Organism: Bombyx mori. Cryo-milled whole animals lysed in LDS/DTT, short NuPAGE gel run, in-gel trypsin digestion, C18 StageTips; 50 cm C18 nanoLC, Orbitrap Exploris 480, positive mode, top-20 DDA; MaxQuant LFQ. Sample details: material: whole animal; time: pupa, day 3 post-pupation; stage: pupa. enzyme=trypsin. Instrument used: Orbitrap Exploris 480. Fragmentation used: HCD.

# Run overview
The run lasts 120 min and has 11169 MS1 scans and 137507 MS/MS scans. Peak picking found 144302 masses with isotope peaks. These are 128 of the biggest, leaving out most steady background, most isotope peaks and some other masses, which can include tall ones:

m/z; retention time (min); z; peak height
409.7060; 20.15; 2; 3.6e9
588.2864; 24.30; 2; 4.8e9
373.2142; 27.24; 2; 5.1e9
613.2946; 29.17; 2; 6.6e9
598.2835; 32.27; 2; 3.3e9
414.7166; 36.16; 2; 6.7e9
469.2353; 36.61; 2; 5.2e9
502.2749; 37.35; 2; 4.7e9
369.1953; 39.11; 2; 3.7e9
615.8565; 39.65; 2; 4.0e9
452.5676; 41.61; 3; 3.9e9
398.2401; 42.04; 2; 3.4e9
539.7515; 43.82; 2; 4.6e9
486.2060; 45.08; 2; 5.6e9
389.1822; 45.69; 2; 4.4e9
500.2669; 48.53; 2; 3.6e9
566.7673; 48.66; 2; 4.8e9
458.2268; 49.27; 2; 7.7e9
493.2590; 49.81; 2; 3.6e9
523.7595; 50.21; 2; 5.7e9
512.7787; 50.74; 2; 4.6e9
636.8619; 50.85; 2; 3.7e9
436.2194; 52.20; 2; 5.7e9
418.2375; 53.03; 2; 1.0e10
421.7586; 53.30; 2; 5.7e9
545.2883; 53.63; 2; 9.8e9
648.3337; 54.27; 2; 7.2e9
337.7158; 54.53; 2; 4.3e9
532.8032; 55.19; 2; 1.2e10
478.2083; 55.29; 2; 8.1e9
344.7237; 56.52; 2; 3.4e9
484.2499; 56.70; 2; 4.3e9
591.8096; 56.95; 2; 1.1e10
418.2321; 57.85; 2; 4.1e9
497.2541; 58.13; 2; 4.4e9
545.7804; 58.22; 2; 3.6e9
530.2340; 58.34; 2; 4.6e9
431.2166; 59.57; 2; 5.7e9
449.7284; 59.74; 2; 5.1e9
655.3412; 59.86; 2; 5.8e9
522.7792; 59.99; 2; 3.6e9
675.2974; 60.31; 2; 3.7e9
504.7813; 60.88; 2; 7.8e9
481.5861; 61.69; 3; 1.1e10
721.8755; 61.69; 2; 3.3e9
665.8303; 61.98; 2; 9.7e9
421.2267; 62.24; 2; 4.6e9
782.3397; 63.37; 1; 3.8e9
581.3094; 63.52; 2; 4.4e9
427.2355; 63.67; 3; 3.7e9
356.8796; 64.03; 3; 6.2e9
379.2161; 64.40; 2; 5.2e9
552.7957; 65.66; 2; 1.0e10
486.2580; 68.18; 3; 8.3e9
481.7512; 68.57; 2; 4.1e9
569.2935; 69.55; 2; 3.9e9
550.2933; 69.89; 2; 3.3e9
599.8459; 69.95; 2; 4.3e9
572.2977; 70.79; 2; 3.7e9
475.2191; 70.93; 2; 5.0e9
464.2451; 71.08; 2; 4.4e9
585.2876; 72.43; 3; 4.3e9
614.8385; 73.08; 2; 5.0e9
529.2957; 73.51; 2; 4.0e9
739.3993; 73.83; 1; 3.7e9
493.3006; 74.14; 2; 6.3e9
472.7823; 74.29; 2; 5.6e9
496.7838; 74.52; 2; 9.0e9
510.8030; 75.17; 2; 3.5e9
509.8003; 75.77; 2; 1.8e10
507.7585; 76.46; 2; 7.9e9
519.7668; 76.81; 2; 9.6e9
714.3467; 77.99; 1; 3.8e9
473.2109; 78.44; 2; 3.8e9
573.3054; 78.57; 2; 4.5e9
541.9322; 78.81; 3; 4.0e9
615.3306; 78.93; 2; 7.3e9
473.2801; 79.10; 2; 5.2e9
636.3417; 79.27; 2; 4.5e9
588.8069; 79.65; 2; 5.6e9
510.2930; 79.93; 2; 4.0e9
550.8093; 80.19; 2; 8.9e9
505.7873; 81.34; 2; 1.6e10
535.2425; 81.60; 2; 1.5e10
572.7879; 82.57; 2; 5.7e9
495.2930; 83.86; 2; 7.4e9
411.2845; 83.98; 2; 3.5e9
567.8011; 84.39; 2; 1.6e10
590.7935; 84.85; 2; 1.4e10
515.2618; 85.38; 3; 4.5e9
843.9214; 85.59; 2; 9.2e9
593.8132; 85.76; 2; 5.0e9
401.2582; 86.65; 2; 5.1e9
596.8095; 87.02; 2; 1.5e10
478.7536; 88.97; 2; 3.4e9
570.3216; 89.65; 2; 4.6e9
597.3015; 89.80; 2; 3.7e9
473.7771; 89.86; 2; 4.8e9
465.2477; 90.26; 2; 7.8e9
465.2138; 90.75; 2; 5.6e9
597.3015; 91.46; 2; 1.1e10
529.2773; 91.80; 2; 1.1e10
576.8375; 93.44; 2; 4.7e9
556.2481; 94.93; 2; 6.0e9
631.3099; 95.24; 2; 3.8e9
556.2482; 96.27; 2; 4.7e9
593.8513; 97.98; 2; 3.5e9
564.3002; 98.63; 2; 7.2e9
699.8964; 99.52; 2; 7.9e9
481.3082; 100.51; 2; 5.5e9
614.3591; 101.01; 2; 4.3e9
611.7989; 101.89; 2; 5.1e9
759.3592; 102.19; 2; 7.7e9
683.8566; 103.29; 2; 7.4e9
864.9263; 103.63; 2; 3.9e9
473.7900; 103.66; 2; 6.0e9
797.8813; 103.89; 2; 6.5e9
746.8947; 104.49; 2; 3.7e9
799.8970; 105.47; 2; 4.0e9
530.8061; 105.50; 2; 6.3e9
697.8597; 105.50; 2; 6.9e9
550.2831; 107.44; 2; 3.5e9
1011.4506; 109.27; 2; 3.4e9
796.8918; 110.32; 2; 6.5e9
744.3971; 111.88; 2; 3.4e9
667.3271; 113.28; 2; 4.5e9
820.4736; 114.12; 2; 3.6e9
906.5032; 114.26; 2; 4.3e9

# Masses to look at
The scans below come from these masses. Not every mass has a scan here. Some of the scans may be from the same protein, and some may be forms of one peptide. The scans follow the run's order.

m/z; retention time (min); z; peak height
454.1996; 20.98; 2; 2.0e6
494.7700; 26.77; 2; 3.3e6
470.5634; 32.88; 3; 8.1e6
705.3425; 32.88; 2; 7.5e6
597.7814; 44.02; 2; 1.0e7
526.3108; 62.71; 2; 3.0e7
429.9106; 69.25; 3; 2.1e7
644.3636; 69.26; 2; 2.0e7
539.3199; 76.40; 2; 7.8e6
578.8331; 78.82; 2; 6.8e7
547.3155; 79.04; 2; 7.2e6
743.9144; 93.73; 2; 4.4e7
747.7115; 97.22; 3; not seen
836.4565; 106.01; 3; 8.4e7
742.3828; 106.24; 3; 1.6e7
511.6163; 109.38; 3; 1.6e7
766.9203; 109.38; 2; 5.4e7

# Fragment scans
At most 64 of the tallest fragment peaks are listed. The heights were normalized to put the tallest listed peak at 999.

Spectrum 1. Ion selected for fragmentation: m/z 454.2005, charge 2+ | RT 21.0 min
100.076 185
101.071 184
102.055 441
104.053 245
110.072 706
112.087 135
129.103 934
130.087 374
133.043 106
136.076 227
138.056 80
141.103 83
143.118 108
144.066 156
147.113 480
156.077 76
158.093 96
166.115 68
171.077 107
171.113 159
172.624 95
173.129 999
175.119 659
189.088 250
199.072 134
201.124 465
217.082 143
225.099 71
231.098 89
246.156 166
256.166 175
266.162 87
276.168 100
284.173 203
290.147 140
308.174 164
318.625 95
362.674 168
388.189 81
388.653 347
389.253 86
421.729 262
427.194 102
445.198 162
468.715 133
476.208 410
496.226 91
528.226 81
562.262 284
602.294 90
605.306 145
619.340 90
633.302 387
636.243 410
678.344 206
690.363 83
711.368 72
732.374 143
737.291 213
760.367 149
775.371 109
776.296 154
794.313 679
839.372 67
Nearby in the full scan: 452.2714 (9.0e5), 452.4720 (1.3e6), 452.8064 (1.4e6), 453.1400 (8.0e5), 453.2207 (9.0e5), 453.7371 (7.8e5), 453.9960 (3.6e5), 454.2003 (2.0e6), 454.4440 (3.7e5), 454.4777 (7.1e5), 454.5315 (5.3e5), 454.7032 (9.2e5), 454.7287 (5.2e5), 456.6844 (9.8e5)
Best match: LGTC(+57.02)GEDR - 0.95
Protein: Nesprin-1 (A0A8R2LZD3)
Matched peaks:
immonium E 102.055
immonium R-NH3 112.087
immonium C(cam) 133.043
a2 143.118
y1-NH3 158.093
b2 171.113
y1 175.119
y2 290.147
y5++ 318.625
y7-H2O++ 388.653
precursor-H2O++ 445.198
y4 476.208
y5 636.243
y6 737.291
y7-H2O 776.296
y7 794.313

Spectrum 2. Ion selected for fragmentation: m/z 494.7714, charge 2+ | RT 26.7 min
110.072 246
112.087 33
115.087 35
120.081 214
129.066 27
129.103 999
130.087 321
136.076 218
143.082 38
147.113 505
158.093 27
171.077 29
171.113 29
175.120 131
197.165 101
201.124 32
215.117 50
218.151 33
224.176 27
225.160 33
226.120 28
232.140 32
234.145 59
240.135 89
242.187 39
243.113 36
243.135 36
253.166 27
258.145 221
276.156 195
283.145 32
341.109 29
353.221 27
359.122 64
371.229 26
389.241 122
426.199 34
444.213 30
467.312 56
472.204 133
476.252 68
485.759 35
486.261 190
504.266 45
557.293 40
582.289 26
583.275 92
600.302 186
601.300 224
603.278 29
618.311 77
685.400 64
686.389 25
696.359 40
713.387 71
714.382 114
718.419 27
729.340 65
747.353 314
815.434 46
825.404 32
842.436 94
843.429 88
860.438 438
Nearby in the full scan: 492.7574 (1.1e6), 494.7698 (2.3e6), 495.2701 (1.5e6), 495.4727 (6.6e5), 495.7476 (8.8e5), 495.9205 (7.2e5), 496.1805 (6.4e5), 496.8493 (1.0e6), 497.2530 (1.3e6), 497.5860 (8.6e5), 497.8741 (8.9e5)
Best match: KLENDIEK - 0.99
Protein: Nesprin-1 (A0A8R2LZD3)
Matched peaks:
y1-H2O 129.103
y1-NH3 130.087
y1 147.113
b2-H2O 224.176
b2-NH3 225.160
b2 242.187
internal-LE 243.135
y2-H2O 258.145
y2 276.156
internal-END-H2O 341.109
b3-H2O 353.221
internal-END 359.122
b3 371.229
y3 389.241
internal-LEND 472.204
precursor-NH3++ 486.261
y4 504.266
b5-H2O 582.289
b5-NH3 583.275
b5 600.302
y5 618.311
b6-NH3 696.359
b6 713.387
y6-H2O 729.340
y6 747.353
b7-NH3 825.404
b7 842.436
y7 860.438

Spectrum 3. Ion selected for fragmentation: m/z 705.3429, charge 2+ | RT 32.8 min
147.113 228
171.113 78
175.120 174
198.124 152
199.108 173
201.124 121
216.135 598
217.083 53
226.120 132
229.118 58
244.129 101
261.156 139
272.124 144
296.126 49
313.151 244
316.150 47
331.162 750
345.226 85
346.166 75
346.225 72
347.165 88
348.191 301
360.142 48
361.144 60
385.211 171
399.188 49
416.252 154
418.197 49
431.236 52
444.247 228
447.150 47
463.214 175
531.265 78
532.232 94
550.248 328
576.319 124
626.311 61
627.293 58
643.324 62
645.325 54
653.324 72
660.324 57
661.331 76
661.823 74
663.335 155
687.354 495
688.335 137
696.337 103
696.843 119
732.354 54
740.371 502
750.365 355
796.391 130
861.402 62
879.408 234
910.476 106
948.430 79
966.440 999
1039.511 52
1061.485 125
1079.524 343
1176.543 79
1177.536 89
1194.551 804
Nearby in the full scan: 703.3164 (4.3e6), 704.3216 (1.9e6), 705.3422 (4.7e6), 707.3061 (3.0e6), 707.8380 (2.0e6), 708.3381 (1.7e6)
Best match: SKDISESLSDSNK - 0.99
Protein: Nesprin-1 (A0A8R2LZD3)
Matched peaks:
y1 147.113
b2-H2O 198.124
b2-NH3 199.108
internal-IS 201.124
b2 216.135
internal-SE 217.083
internal-DI 229.118
y2-NH3 244.129
y2 261.156
b3-H2O 313.151
internal-DIS 316.150
b3 331.162
y3 348.191
a4 416.252
b4 444.247
y4 463.214
y10-H2O++ 531.265
y5 550.248
y6-H2O 645.325
b6 660.324
y12++ 661.823
y6 663.335
precursor-H2O++ 696.337
precursor-H2O++ 13C 696.843
y7-H2O 732.354
y7 750.365
y8-H2O 861.402
y8 879.408
y9-H2O 948.430
y9 966.440
y10 1079.524
y11-H2O 1176.543
y11 1194.551

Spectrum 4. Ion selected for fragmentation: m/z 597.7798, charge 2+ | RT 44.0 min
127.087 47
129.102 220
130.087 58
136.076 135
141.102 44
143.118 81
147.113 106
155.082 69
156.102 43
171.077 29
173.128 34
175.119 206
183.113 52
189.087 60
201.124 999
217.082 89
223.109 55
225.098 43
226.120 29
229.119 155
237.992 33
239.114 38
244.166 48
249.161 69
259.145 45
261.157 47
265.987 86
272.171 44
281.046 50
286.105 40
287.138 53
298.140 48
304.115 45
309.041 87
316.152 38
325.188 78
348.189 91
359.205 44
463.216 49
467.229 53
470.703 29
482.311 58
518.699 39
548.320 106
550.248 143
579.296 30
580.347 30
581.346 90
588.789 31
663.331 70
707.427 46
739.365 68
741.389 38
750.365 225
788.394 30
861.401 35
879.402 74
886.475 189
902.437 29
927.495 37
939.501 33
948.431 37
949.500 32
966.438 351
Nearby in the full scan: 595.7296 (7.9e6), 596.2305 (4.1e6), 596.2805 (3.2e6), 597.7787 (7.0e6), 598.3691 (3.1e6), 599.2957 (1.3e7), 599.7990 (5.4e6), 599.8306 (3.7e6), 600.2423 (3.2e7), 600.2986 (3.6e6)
Compared with scan 3, this peptide measures about 215.13 Da lighter. Recurring here: scan 3's y2, y3, y4, y5, y6, y7, y8 and y9. Shifted by that mass: that scan's b4 to 229.119 (b2 here).
Best match: DISESLSDSNK - 0.99
Protein: Nesprin-1 (A0A8R2LZD3)
Matched peaks:
y1-H2O 129.102
y1-NH3 130.087
y1 147.113
internal-SE-CO 189.087
a2 201.124
internal-SE 217.082
b2 229.119
y2 261.157
internal-SES-H2O 286.105
b3-H2O 298.140
internal-SES 304.115
b3 316.152
y3 348.189
y4 463.216
y5 550.248
y6 663.331
y7 750.365
y8-H2O 861.401
y8 879.402
y9-H2O 948.431
y9 966.438

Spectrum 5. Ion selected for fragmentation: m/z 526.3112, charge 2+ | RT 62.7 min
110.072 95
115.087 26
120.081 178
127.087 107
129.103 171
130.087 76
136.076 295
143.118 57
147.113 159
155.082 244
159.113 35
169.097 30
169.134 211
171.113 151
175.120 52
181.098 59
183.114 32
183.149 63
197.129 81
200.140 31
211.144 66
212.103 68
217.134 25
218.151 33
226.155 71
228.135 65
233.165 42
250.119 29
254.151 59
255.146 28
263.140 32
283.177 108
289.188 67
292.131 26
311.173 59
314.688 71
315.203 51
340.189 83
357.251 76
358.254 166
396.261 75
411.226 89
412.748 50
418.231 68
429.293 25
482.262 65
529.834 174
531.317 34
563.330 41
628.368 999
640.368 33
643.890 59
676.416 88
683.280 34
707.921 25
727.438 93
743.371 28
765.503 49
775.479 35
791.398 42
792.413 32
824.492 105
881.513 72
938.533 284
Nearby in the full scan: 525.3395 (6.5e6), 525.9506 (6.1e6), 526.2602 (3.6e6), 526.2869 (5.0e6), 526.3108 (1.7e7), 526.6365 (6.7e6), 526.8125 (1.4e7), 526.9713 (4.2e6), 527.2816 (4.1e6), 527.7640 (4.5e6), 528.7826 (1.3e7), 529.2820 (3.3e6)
Best match: LGGPVPLEAAK - 0.99
Protein: Nesprin-1 (A0A8R2LZD3)
Matched peaks:
internal-GP-CO 127.087
y1-H2O 129.103
y1-NH3 130.087
a2 143.118
y1 147.113
internal-GP 155.082
internal-PV-CO 169.134
b2 171.113
internal-PL-CO 183.149
internal-PV 197.129
a3 200.140
internal-PL 211.144
internal-GGP 212.103
y2 218.151
b3 228.135
internal-GPV 254.151
y3 289.188
internal-GGPV 311.173
y6++ 314.688
internal-PLE 340.189
internal-PLEA 411.226
y8++ 412.748
y4 418.231
internal-PLEAA 482.262
y5 531.317
y6 628.368
y7 727.438
y8 824.492
y9 881.513
y10 938.533

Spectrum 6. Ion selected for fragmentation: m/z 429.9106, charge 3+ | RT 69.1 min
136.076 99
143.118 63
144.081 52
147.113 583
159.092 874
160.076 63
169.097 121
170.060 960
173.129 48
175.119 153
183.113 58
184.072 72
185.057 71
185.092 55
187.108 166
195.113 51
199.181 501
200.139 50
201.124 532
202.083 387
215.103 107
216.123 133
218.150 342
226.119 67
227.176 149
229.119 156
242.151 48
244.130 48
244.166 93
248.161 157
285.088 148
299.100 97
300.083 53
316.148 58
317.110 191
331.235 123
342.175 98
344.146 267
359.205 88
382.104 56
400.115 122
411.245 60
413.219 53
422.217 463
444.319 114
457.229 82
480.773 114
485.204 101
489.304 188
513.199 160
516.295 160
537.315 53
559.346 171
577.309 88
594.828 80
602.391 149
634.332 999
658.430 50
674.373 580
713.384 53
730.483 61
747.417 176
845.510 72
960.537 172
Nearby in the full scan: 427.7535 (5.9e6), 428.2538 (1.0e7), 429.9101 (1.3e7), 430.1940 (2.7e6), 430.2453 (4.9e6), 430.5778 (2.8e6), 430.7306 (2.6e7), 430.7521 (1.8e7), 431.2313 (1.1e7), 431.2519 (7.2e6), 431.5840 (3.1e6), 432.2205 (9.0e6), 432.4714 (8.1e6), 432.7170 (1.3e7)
Best match: VDIDDKLGALTK - 0.99
Protein: Nesprin-1 (A0A8R2LZD3)
Matched peaks:
y1 147.113
a2 187.108
b2 215.103
y2 248.161
y9++ 480.773
y5 489.304
y10++ 537.315
y11++ 594.828
y6 602.391
y7 730.483
y8 845.510
y9 960.537
Likely interfering peptide: WDDLLAK, charge 2, m/z 430.73; its peaks: y2 218.150, y3 331.235, y4 444.319, y5 559.346, y6 674.373

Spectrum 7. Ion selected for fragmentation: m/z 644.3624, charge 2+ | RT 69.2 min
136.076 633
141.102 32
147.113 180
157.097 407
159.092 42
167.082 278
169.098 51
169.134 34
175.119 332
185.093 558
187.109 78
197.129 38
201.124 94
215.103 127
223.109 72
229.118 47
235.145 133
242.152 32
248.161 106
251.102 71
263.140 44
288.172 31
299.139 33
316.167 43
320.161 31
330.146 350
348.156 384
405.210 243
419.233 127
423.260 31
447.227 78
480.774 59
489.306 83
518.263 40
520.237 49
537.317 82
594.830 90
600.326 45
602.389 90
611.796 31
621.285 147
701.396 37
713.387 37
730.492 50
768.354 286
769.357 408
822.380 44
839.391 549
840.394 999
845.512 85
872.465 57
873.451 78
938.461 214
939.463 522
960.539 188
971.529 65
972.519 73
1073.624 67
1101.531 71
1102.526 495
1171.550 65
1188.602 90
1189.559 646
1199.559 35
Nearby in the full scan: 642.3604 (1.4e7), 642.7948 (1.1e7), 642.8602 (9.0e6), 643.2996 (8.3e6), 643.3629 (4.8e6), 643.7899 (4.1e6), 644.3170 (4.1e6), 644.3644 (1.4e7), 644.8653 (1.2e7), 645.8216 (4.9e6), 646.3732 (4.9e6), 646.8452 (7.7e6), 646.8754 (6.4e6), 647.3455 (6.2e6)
The same neutral mass as scan 6, at another charge and at about the same time. The peaks in common include that scan's y5, y6, y7, y8, y9, y9++, y10++ and y11++.
Best match: VDIDDKLGALTK - 0.90
Protein: Nesprin-1 (A0A8R2LZD3)
Matched peaks:
y1 147.113
a2 187.109
b2 215.103
y2 248.161
y8++ 423.260
y9++ 480.774
y5 489.306
y10++ 537.317
y11++ 594.830
y6 602.389
y7 730.492
y8 845.512
y9 960.539
y10 1073.624

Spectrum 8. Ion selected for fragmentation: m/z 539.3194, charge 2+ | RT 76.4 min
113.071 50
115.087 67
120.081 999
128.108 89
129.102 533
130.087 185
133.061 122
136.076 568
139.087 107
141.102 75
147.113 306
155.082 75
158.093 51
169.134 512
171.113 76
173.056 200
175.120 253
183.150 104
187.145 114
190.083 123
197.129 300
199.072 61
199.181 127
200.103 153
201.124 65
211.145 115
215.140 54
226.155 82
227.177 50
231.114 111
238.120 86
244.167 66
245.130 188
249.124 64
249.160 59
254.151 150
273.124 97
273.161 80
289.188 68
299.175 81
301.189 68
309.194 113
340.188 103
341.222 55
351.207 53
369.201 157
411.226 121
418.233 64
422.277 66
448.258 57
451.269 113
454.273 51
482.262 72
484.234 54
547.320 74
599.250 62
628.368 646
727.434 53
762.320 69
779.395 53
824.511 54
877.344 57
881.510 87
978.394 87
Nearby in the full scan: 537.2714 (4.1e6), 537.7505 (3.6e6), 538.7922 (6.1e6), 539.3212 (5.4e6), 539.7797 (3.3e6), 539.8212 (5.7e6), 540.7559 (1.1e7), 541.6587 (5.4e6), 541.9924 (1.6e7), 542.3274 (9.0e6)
Against scan 5, the neutral mass is about 26.02 Da heavier. The peaks in common include scan 5's y1, y3, y4, y6, y7 and y9. Shifted by that mass: that scan's b2 to 197.129, b3 to 254.151.
Best match: (+26.02)-LGGPVPLEAAK - 0.85
Protein: Nesprin-1 (A0A8R2LZD3)
Matched peaks:
y1-H2O 129.102
y1-NH3 130.087
y1 147.113
a2 169.134
b2 197.129
y2-NH3 201.124
a3 226.155
b3 254.151
y3 289.188
internal-PLE 340.188
b4 351.207
internal-PLEA 411.226
y4 418.233
internal-PLEAA 482.262
b6 547.320
y6 628.368
y7 727.434
y9 881.510

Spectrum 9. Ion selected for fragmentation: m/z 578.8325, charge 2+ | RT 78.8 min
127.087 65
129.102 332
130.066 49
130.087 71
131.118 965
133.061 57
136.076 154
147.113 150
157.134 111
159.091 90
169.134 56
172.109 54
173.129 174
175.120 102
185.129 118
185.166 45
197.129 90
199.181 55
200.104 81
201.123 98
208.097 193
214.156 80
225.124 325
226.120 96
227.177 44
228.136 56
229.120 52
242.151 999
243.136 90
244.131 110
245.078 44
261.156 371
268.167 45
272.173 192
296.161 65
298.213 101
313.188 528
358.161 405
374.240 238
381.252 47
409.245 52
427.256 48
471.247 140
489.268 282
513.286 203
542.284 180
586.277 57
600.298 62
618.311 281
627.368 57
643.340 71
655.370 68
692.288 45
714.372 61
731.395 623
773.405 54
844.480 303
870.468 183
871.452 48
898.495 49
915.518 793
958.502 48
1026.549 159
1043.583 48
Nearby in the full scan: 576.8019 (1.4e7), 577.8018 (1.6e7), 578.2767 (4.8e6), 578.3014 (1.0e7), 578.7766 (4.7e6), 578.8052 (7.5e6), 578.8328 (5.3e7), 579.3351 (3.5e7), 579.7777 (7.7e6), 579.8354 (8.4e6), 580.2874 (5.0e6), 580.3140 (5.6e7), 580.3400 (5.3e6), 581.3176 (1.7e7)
Best match: LQAILEDLNK - 0.99
Protein: Nesprin-1 (A0A8R2LZD3)
Matched peaks:
y1-H2O 129.102
y1-NH3 130.087
y1 147.113
internal-AI-CO 157.134
internal-QA-CO 172.109
internal-AI 185.129
internal-IL-CO 199.181
internal-QA 200.104
internal-DL-CO 201.123
a2 214.156
b2-NH3 225.124
internal-IL 227.177
internal-LN 228.136
internal-DL 229.120
b2 242.151
internal-LE 243.136
y2-NH3 244.131
internal-ED 245.078
y2 261.156
b3-NH3 296.161
internal-AIL 298.213
b3 313.188
internal-LED 358.161
y3 374.240
b4-NH3 409.245
internal-AILE 427.256
internal-ILED 471.247
y4 489.268
y9-H2O++ 513.286
y5-H2O 600.298
y5 618.311
y6-NH3 714.372
y6 731.395
y7 844.480
y8-NH3 898.495
y8 915.518
y9-NH3 1026.549
y9 1043.583

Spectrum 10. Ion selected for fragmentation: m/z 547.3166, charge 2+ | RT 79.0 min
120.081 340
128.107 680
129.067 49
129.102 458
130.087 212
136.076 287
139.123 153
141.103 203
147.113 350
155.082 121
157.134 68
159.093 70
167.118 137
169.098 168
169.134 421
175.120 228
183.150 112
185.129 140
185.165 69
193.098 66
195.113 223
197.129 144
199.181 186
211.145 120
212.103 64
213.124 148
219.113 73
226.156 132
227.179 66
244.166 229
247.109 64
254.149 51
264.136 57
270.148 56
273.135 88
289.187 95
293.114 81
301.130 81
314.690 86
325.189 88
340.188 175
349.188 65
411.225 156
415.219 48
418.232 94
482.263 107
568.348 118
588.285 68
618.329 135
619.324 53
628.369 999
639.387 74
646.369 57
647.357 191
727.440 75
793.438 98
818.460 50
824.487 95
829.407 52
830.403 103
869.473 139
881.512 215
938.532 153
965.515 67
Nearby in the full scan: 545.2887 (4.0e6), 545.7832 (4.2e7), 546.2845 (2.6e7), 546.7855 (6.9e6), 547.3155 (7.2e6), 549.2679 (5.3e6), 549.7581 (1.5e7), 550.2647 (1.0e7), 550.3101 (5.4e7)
Relative to scan 5, this peptide measures about 42.01 Da heavier. The peaks in common include that scan's y3, y4, y6, y6++, y7, y8, y9 and y10. Moved by the same mass: scan 5's b2 to 213.124, b3 to 270.148.
Best match: (+42.01)-LGGPVPLEAAK - 0.80
Protein: Nesprin-1 (A0A8R2LZD3), if the peptide is right
Matched peaks:
a1 128.107
y1-H2O 129.102
y1-NH3 130.087
y1 147.113
a2 185.129
b2-H2O 195.113
internal-GGP 212.103
b2 213.124
internal-GPV 254.149
b3 270.148
y3 289.187
y6++ 314.690
internal-PLE 340.188
b4-H2O 349.188
internal-PLEA 411.225
y4 418.232
internal-PLEAA 482.263
y6 628.369
y7 727.440
y8 824.487
y9 881.512
y10 938.532

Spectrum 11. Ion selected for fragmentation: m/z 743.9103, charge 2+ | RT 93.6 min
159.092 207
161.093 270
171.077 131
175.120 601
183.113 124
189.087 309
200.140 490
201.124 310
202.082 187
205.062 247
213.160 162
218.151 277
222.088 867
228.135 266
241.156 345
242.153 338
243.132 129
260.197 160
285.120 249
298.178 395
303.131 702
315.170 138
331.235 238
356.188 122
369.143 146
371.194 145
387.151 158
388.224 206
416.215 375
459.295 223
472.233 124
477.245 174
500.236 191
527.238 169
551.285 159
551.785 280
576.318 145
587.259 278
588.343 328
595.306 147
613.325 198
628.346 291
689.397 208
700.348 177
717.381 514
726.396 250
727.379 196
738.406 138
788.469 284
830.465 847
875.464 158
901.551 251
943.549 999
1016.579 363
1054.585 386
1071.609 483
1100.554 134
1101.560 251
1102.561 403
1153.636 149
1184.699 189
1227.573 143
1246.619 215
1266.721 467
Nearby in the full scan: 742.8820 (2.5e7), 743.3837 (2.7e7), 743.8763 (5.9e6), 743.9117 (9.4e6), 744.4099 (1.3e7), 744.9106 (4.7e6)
Best match: TSNLQLLEEQLAK - 0.99
Protein: Nesprin-1 (A0A8R2LZD3)
Matched peaks:
a2 161.093
b2-H2O 171.077
b2 189.087
y2-H2O 200.140
y2-NH3 201.124
y2 218.151
b3-H2O 285.120
b3 303.131
internal-SNL 315.170
y3 331.235
internal-EEQ-H2O 369.143
internal-EQL 371.194
internal-EEQ 387.151
b4 416.215
y4 459.295
internal-LEEQ 500.236
y5 588.343
y6-NH3 700.348
y6 717.381
y7 830.465
y8 943.549
y9-NH3 1054.585
y9 1071.609
y10 1184.699

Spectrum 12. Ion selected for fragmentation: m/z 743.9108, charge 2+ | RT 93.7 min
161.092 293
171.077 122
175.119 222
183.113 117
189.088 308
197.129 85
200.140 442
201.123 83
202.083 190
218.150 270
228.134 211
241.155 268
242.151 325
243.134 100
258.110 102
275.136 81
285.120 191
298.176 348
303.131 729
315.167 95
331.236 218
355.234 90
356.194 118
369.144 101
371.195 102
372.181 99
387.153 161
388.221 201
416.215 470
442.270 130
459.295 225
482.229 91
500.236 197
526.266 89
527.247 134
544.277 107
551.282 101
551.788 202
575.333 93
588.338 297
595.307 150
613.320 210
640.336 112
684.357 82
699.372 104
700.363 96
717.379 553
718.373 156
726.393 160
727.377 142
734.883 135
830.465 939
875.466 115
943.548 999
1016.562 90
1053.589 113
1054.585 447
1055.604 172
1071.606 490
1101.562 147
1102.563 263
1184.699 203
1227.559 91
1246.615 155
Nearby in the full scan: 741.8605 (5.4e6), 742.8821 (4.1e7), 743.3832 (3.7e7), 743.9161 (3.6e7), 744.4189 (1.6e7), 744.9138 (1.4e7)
The same precursor as scan 11 and at about the same time. Recurring here: scan 11's y3, y4, y5, y6, y7, y8, y9 and y10.
Best match: TSNLQLLEEQLAK - 0.99
Protein: Nesprin-1 (A0A8R2LZD3)
Matched peaks:
a2 161.092
b2-H2O 171.077
b2 189.088
y2-H2O 200.140
y2-NH3 201.123
internal-SN 202.083
y2 218.150
internal-NL 228.134
internal-LQ 242.151
internal-LE 243.134
internal-EQ 258.110
a3 275.136
b3-H2O 285.120
b3 303.131
internal-SNL 315.167
y3 331.236
internal-LQL 355.234
internal-NLQ 356.194
internal-EEQ-H2O 369.144
internal-EQL 371.195
internal-LEE 372.181
internal-EEQ 387.153
a4 388.221
b4 416.215
y4-NH3 442.270
y4 459.295
internal-LEEQ 500.236
b5-H2O 526.266
b5-NH3 527.247
b5 544.277
y5 588.338
b6-NH3 640.336
y6-H2O 699.372
y6 717.379
y7 830.465
y8 943.548
y9-H2O 1053.589
y9-NH3 1054.585
y9 1071.606
y10 1184.699

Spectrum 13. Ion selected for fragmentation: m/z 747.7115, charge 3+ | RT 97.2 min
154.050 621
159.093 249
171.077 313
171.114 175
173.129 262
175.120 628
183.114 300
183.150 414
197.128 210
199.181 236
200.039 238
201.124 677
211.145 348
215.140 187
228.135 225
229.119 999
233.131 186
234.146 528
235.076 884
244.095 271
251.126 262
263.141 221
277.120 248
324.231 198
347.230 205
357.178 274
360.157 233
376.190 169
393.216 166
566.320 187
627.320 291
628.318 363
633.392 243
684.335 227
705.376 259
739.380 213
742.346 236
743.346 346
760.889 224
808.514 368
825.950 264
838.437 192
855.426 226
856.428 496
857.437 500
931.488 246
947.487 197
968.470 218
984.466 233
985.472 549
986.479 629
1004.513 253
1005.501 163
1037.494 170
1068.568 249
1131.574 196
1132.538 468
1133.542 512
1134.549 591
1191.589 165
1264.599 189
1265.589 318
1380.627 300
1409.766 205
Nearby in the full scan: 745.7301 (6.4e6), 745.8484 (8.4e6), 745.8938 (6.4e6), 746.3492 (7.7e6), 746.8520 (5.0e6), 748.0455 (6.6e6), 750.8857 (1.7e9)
Best match: SM(+15.99)LNELQGGNLHDLQDILSK - 0.90
Protein: Nesprin-1 (A0A8R2LZD3)
Matched peaks:
b2-CH4SO 171.077
y2 234.146
b2 235.076
y3 347.230
y13++ 705.376
y14-NH3++ 760.889
y15++ 825.950
y17++ 947.487
b18++ 1004.513
y9 1068.568
y13 1409.766

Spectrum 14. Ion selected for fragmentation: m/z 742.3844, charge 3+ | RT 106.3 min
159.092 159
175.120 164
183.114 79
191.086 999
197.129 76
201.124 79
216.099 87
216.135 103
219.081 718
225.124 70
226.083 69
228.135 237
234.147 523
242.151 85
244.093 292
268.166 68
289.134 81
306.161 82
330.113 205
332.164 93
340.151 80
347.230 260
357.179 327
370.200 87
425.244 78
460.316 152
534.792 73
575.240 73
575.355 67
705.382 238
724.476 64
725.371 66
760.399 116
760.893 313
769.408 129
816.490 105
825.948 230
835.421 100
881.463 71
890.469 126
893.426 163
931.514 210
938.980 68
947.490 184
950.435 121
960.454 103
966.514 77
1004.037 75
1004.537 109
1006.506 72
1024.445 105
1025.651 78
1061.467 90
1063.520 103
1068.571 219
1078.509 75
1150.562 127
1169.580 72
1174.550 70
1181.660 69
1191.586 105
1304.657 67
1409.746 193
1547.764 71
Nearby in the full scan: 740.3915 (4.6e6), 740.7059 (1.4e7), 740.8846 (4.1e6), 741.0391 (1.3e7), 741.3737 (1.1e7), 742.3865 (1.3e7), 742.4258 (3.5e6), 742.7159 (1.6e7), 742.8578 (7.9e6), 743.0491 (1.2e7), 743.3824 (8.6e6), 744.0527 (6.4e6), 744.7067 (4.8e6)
Relative to scan 13, the neutral mass is about 15.98 Da lighter. Recurring here: scan 13's y2, y3, y9, y13, y13++, y15++ and y17++.
Best match: SMLNELQGGNLHDLQDILSK - 0.90
Protein: Nesprin-1 (A0A8R2LZD3)
Matched peaks:
internal-LS-H2O 183.114
a2 191.086
internal-LS 201.124
internal-NE-CO 216.099
y2-H2O 216.135
b2 219.081
internal-NE-H2O 226.083
internal-LN 228.135
y2 234.147
internal-LQ 242.151
internal-NE 244.093
b3 332.164
y3 347.230
internal-LNE 357.179
y4 460.316
y9++ 534.792
y13++ 705.382
y14-H2O++ 760.399
y14-NH3++ 760.893
y14++ 769.408
y7 816.490
y15++ 825.948
y16-H2O++ 881.463
y16++ 890.469
y8 931.514
y17-NH3++ 938.980
y17++ 947.490
y18++ 1004.037
y18++ 13C 1004.537
y9 1068.571
y10 1181.660
y13 1409.746

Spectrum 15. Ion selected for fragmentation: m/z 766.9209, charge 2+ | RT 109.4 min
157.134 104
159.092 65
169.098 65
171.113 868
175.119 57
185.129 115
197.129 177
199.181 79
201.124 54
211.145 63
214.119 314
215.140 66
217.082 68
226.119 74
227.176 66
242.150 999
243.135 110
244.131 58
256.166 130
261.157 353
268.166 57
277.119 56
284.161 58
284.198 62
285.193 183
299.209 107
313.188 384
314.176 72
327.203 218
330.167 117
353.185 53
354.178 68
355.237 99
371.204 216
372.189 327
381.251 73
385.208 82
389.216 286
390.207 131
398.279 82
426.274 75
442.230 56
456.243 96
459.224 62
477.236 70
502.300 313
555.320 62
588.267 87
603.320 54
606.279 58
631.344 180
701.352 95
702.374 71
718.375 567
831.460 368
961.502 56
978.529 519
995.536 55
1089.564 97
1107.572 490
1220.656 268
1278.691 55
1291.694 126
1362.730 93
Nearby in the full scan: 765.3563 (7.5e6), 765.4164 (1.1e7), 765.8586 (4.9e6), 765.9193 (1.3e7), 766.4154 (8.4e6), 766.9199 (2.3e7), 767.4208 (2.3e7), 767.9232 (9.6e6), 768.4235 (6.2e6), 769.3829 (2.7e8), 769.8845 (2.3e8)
Best match: VAAALEFLSEIQNK - 0.99
Protein: Nesprin-1 (A0A8R2LZD3)
Matched peaks:
internal-AL-CO 157.134
b2 171.113
internal-AL 185.129
internal-LS 201.124
internal-AAA 214.119
internal-LE-CO 215.140
internal-SE 217.082
b3 242.150
internal-LE 243.135
y2-NH3 244.131
internal-AAL 256.166
y2 261.157
internal-EF 277.119
a4 285.193
b4 313.188
internal-AAAL 327.203
internal-LSE 330.167
y3-H2O 371.204
y3-NH3 372.189
internal-AALE 385.208
y3 389.216
a5 398.279
b5 426.274
internal-EFLS 477.236
y4 502.300
b6 555.320
y5 631.344
y6-NH3 701.352
y6 718.375
y7 831.460
y8-NH3 961.502
y8 978.529
y9-H2O 1089.564
y9 1107.572
y10 1220.656
y11 1291.694
y12 1362.730

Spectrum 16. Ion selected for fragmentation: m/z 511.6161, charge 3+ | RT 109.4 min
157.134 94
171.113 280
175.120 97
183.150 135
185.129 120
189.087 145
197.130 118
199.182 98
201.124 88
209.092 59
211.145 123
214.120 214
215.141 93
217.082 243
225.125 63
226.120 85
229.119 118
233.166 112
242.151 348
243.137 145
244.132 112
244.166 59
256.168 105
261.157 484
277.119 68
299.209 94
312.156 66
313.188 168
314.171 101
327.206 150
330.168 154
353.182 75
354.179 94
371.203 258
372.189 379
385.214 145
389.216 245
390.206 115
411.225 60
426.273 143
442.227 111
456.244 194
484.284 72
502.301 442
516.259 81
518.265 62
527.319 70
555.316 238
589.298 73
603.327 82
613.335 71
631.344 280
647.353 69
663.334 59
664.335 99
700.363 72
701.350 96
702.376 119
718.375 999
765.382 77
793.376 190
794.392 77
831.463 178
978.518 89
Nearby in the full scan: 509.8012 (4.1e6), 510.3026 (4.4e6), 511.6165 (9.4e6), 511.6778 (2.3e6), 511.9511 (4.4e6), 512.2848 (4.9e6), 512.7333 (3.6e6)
The same neutral mass as scan 15, in a different charge state and at about the same time. Shared peaks include scan 15's b5, b6, y2, y3, y4, y5, y6 and y7.
Best match: VAAALEFLSEIQNK - 0.99
Protein: Nesprin-1 (A0A8R2LZD3)
Matched peaks:
internal-AL-CO 157.134
b2 171.113
internal-AL 185.129
internal-SE-CO 189.087
internal-LS 201.124
internal-AAA 214.120
internal-LE-CO 215.141
internal-SE 217.082
internal-LE-H2O 225.125
b3 242.151
internal-LE 243.137
y2-NH3 244.132
internal-AAL 256.168
y2 261.157
internal-EF 277.119
internal-LSE-H2O 312.156
b4 313.188
internal-ALE 314.171
internal-AAAL 327.206
internal-LSE 330.168
y3-H2O 371.203
y3-NH3 372.189
y3 389.216
internal-LEF 390.206
b5 426.273
y4 502.301
a6 527.319
b6 555.316
y5-H2O 613.335
y5 631.344
y6-H2O 700.363
y6-NH3 701.350
y6 718.375
y7 831.463

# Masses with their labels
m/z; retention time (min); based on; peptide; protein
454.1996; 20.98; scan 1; LGTC(+57.02)GEDR; Nesprin-1 (A0A8R2LZD3)
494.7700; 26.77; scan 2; KLENDIEK; Nesprin-1 (A0A8R2LZD3)
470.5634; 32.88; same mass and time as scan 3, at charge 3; SKDISESLSDSNK; Nesprin-1 (A0A8R2LZD3)
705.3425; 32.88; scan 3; SKDISESLSDSNK; Nesprin-1 (A0A8R2LZD3)
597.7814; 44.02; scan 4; DISESLSDSNK; Nesprin-1 (A0A8R2LZD3)
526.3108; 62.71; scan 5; LGGPVPLEAAK; Nesprin-1 (A0A8R2LZD3)
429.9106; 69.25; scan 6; VDIDDKLGALTK; Nesprin-1 (A0A8R2LZD3)
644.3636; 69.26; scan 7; VDIDDKLGALTK; Nesprin-1 (A0A8R2LZD3)
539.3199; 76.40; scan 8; (+26.02)-LGGPVPLEAAK; Nesprin-1 (A0A8R2LZD3)
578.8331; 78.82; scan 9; LQAILEDLNK; Nesprin-1 (A0A8R2LZD3)
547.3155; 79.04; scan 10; (+42.01)-LGGPVPLEAAK (uncertain); Nesprin-1 (A0A8R2LZD3), if the peptide is right
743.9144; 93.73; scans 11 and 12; TSNLQLLEEQLAK; Nesprin-1 (A0A8R2LZD3)
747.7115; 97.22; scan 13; SM(+15.99)LNELQGGNLHDLQDILSK; Nesprin-1 (A0A8R2LZD3)
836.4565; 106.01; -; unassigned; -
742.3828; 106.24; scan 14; SMLNELQGGNLHDLQDILSK; Nesprin-1 (A0A8R2LZD3)
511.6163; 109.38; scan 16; VAAALEFLSEIQNK; Nesprin-1 (A0A8R2LZD3)
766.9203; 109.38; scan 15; VAAALEFLSEIQNK; Nesprin-1 (A0A8R2LZD3)

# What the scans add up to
- Scans 1, 2, 3, 4, 5, 6, 7, 8, 9, 11, 12, 13, 14, 15 and 16: 10 peptides of Nesprin-1 (A0A8R2LZD3). These scans cover residues 6578-6585, 6587-6594, 6609-6619, 6664-6673, 6680-6691, 6723-6735, 6757-6769, 6811-6824 and 6858-6877 of its 16957 residues. Scan 10 may belong here too.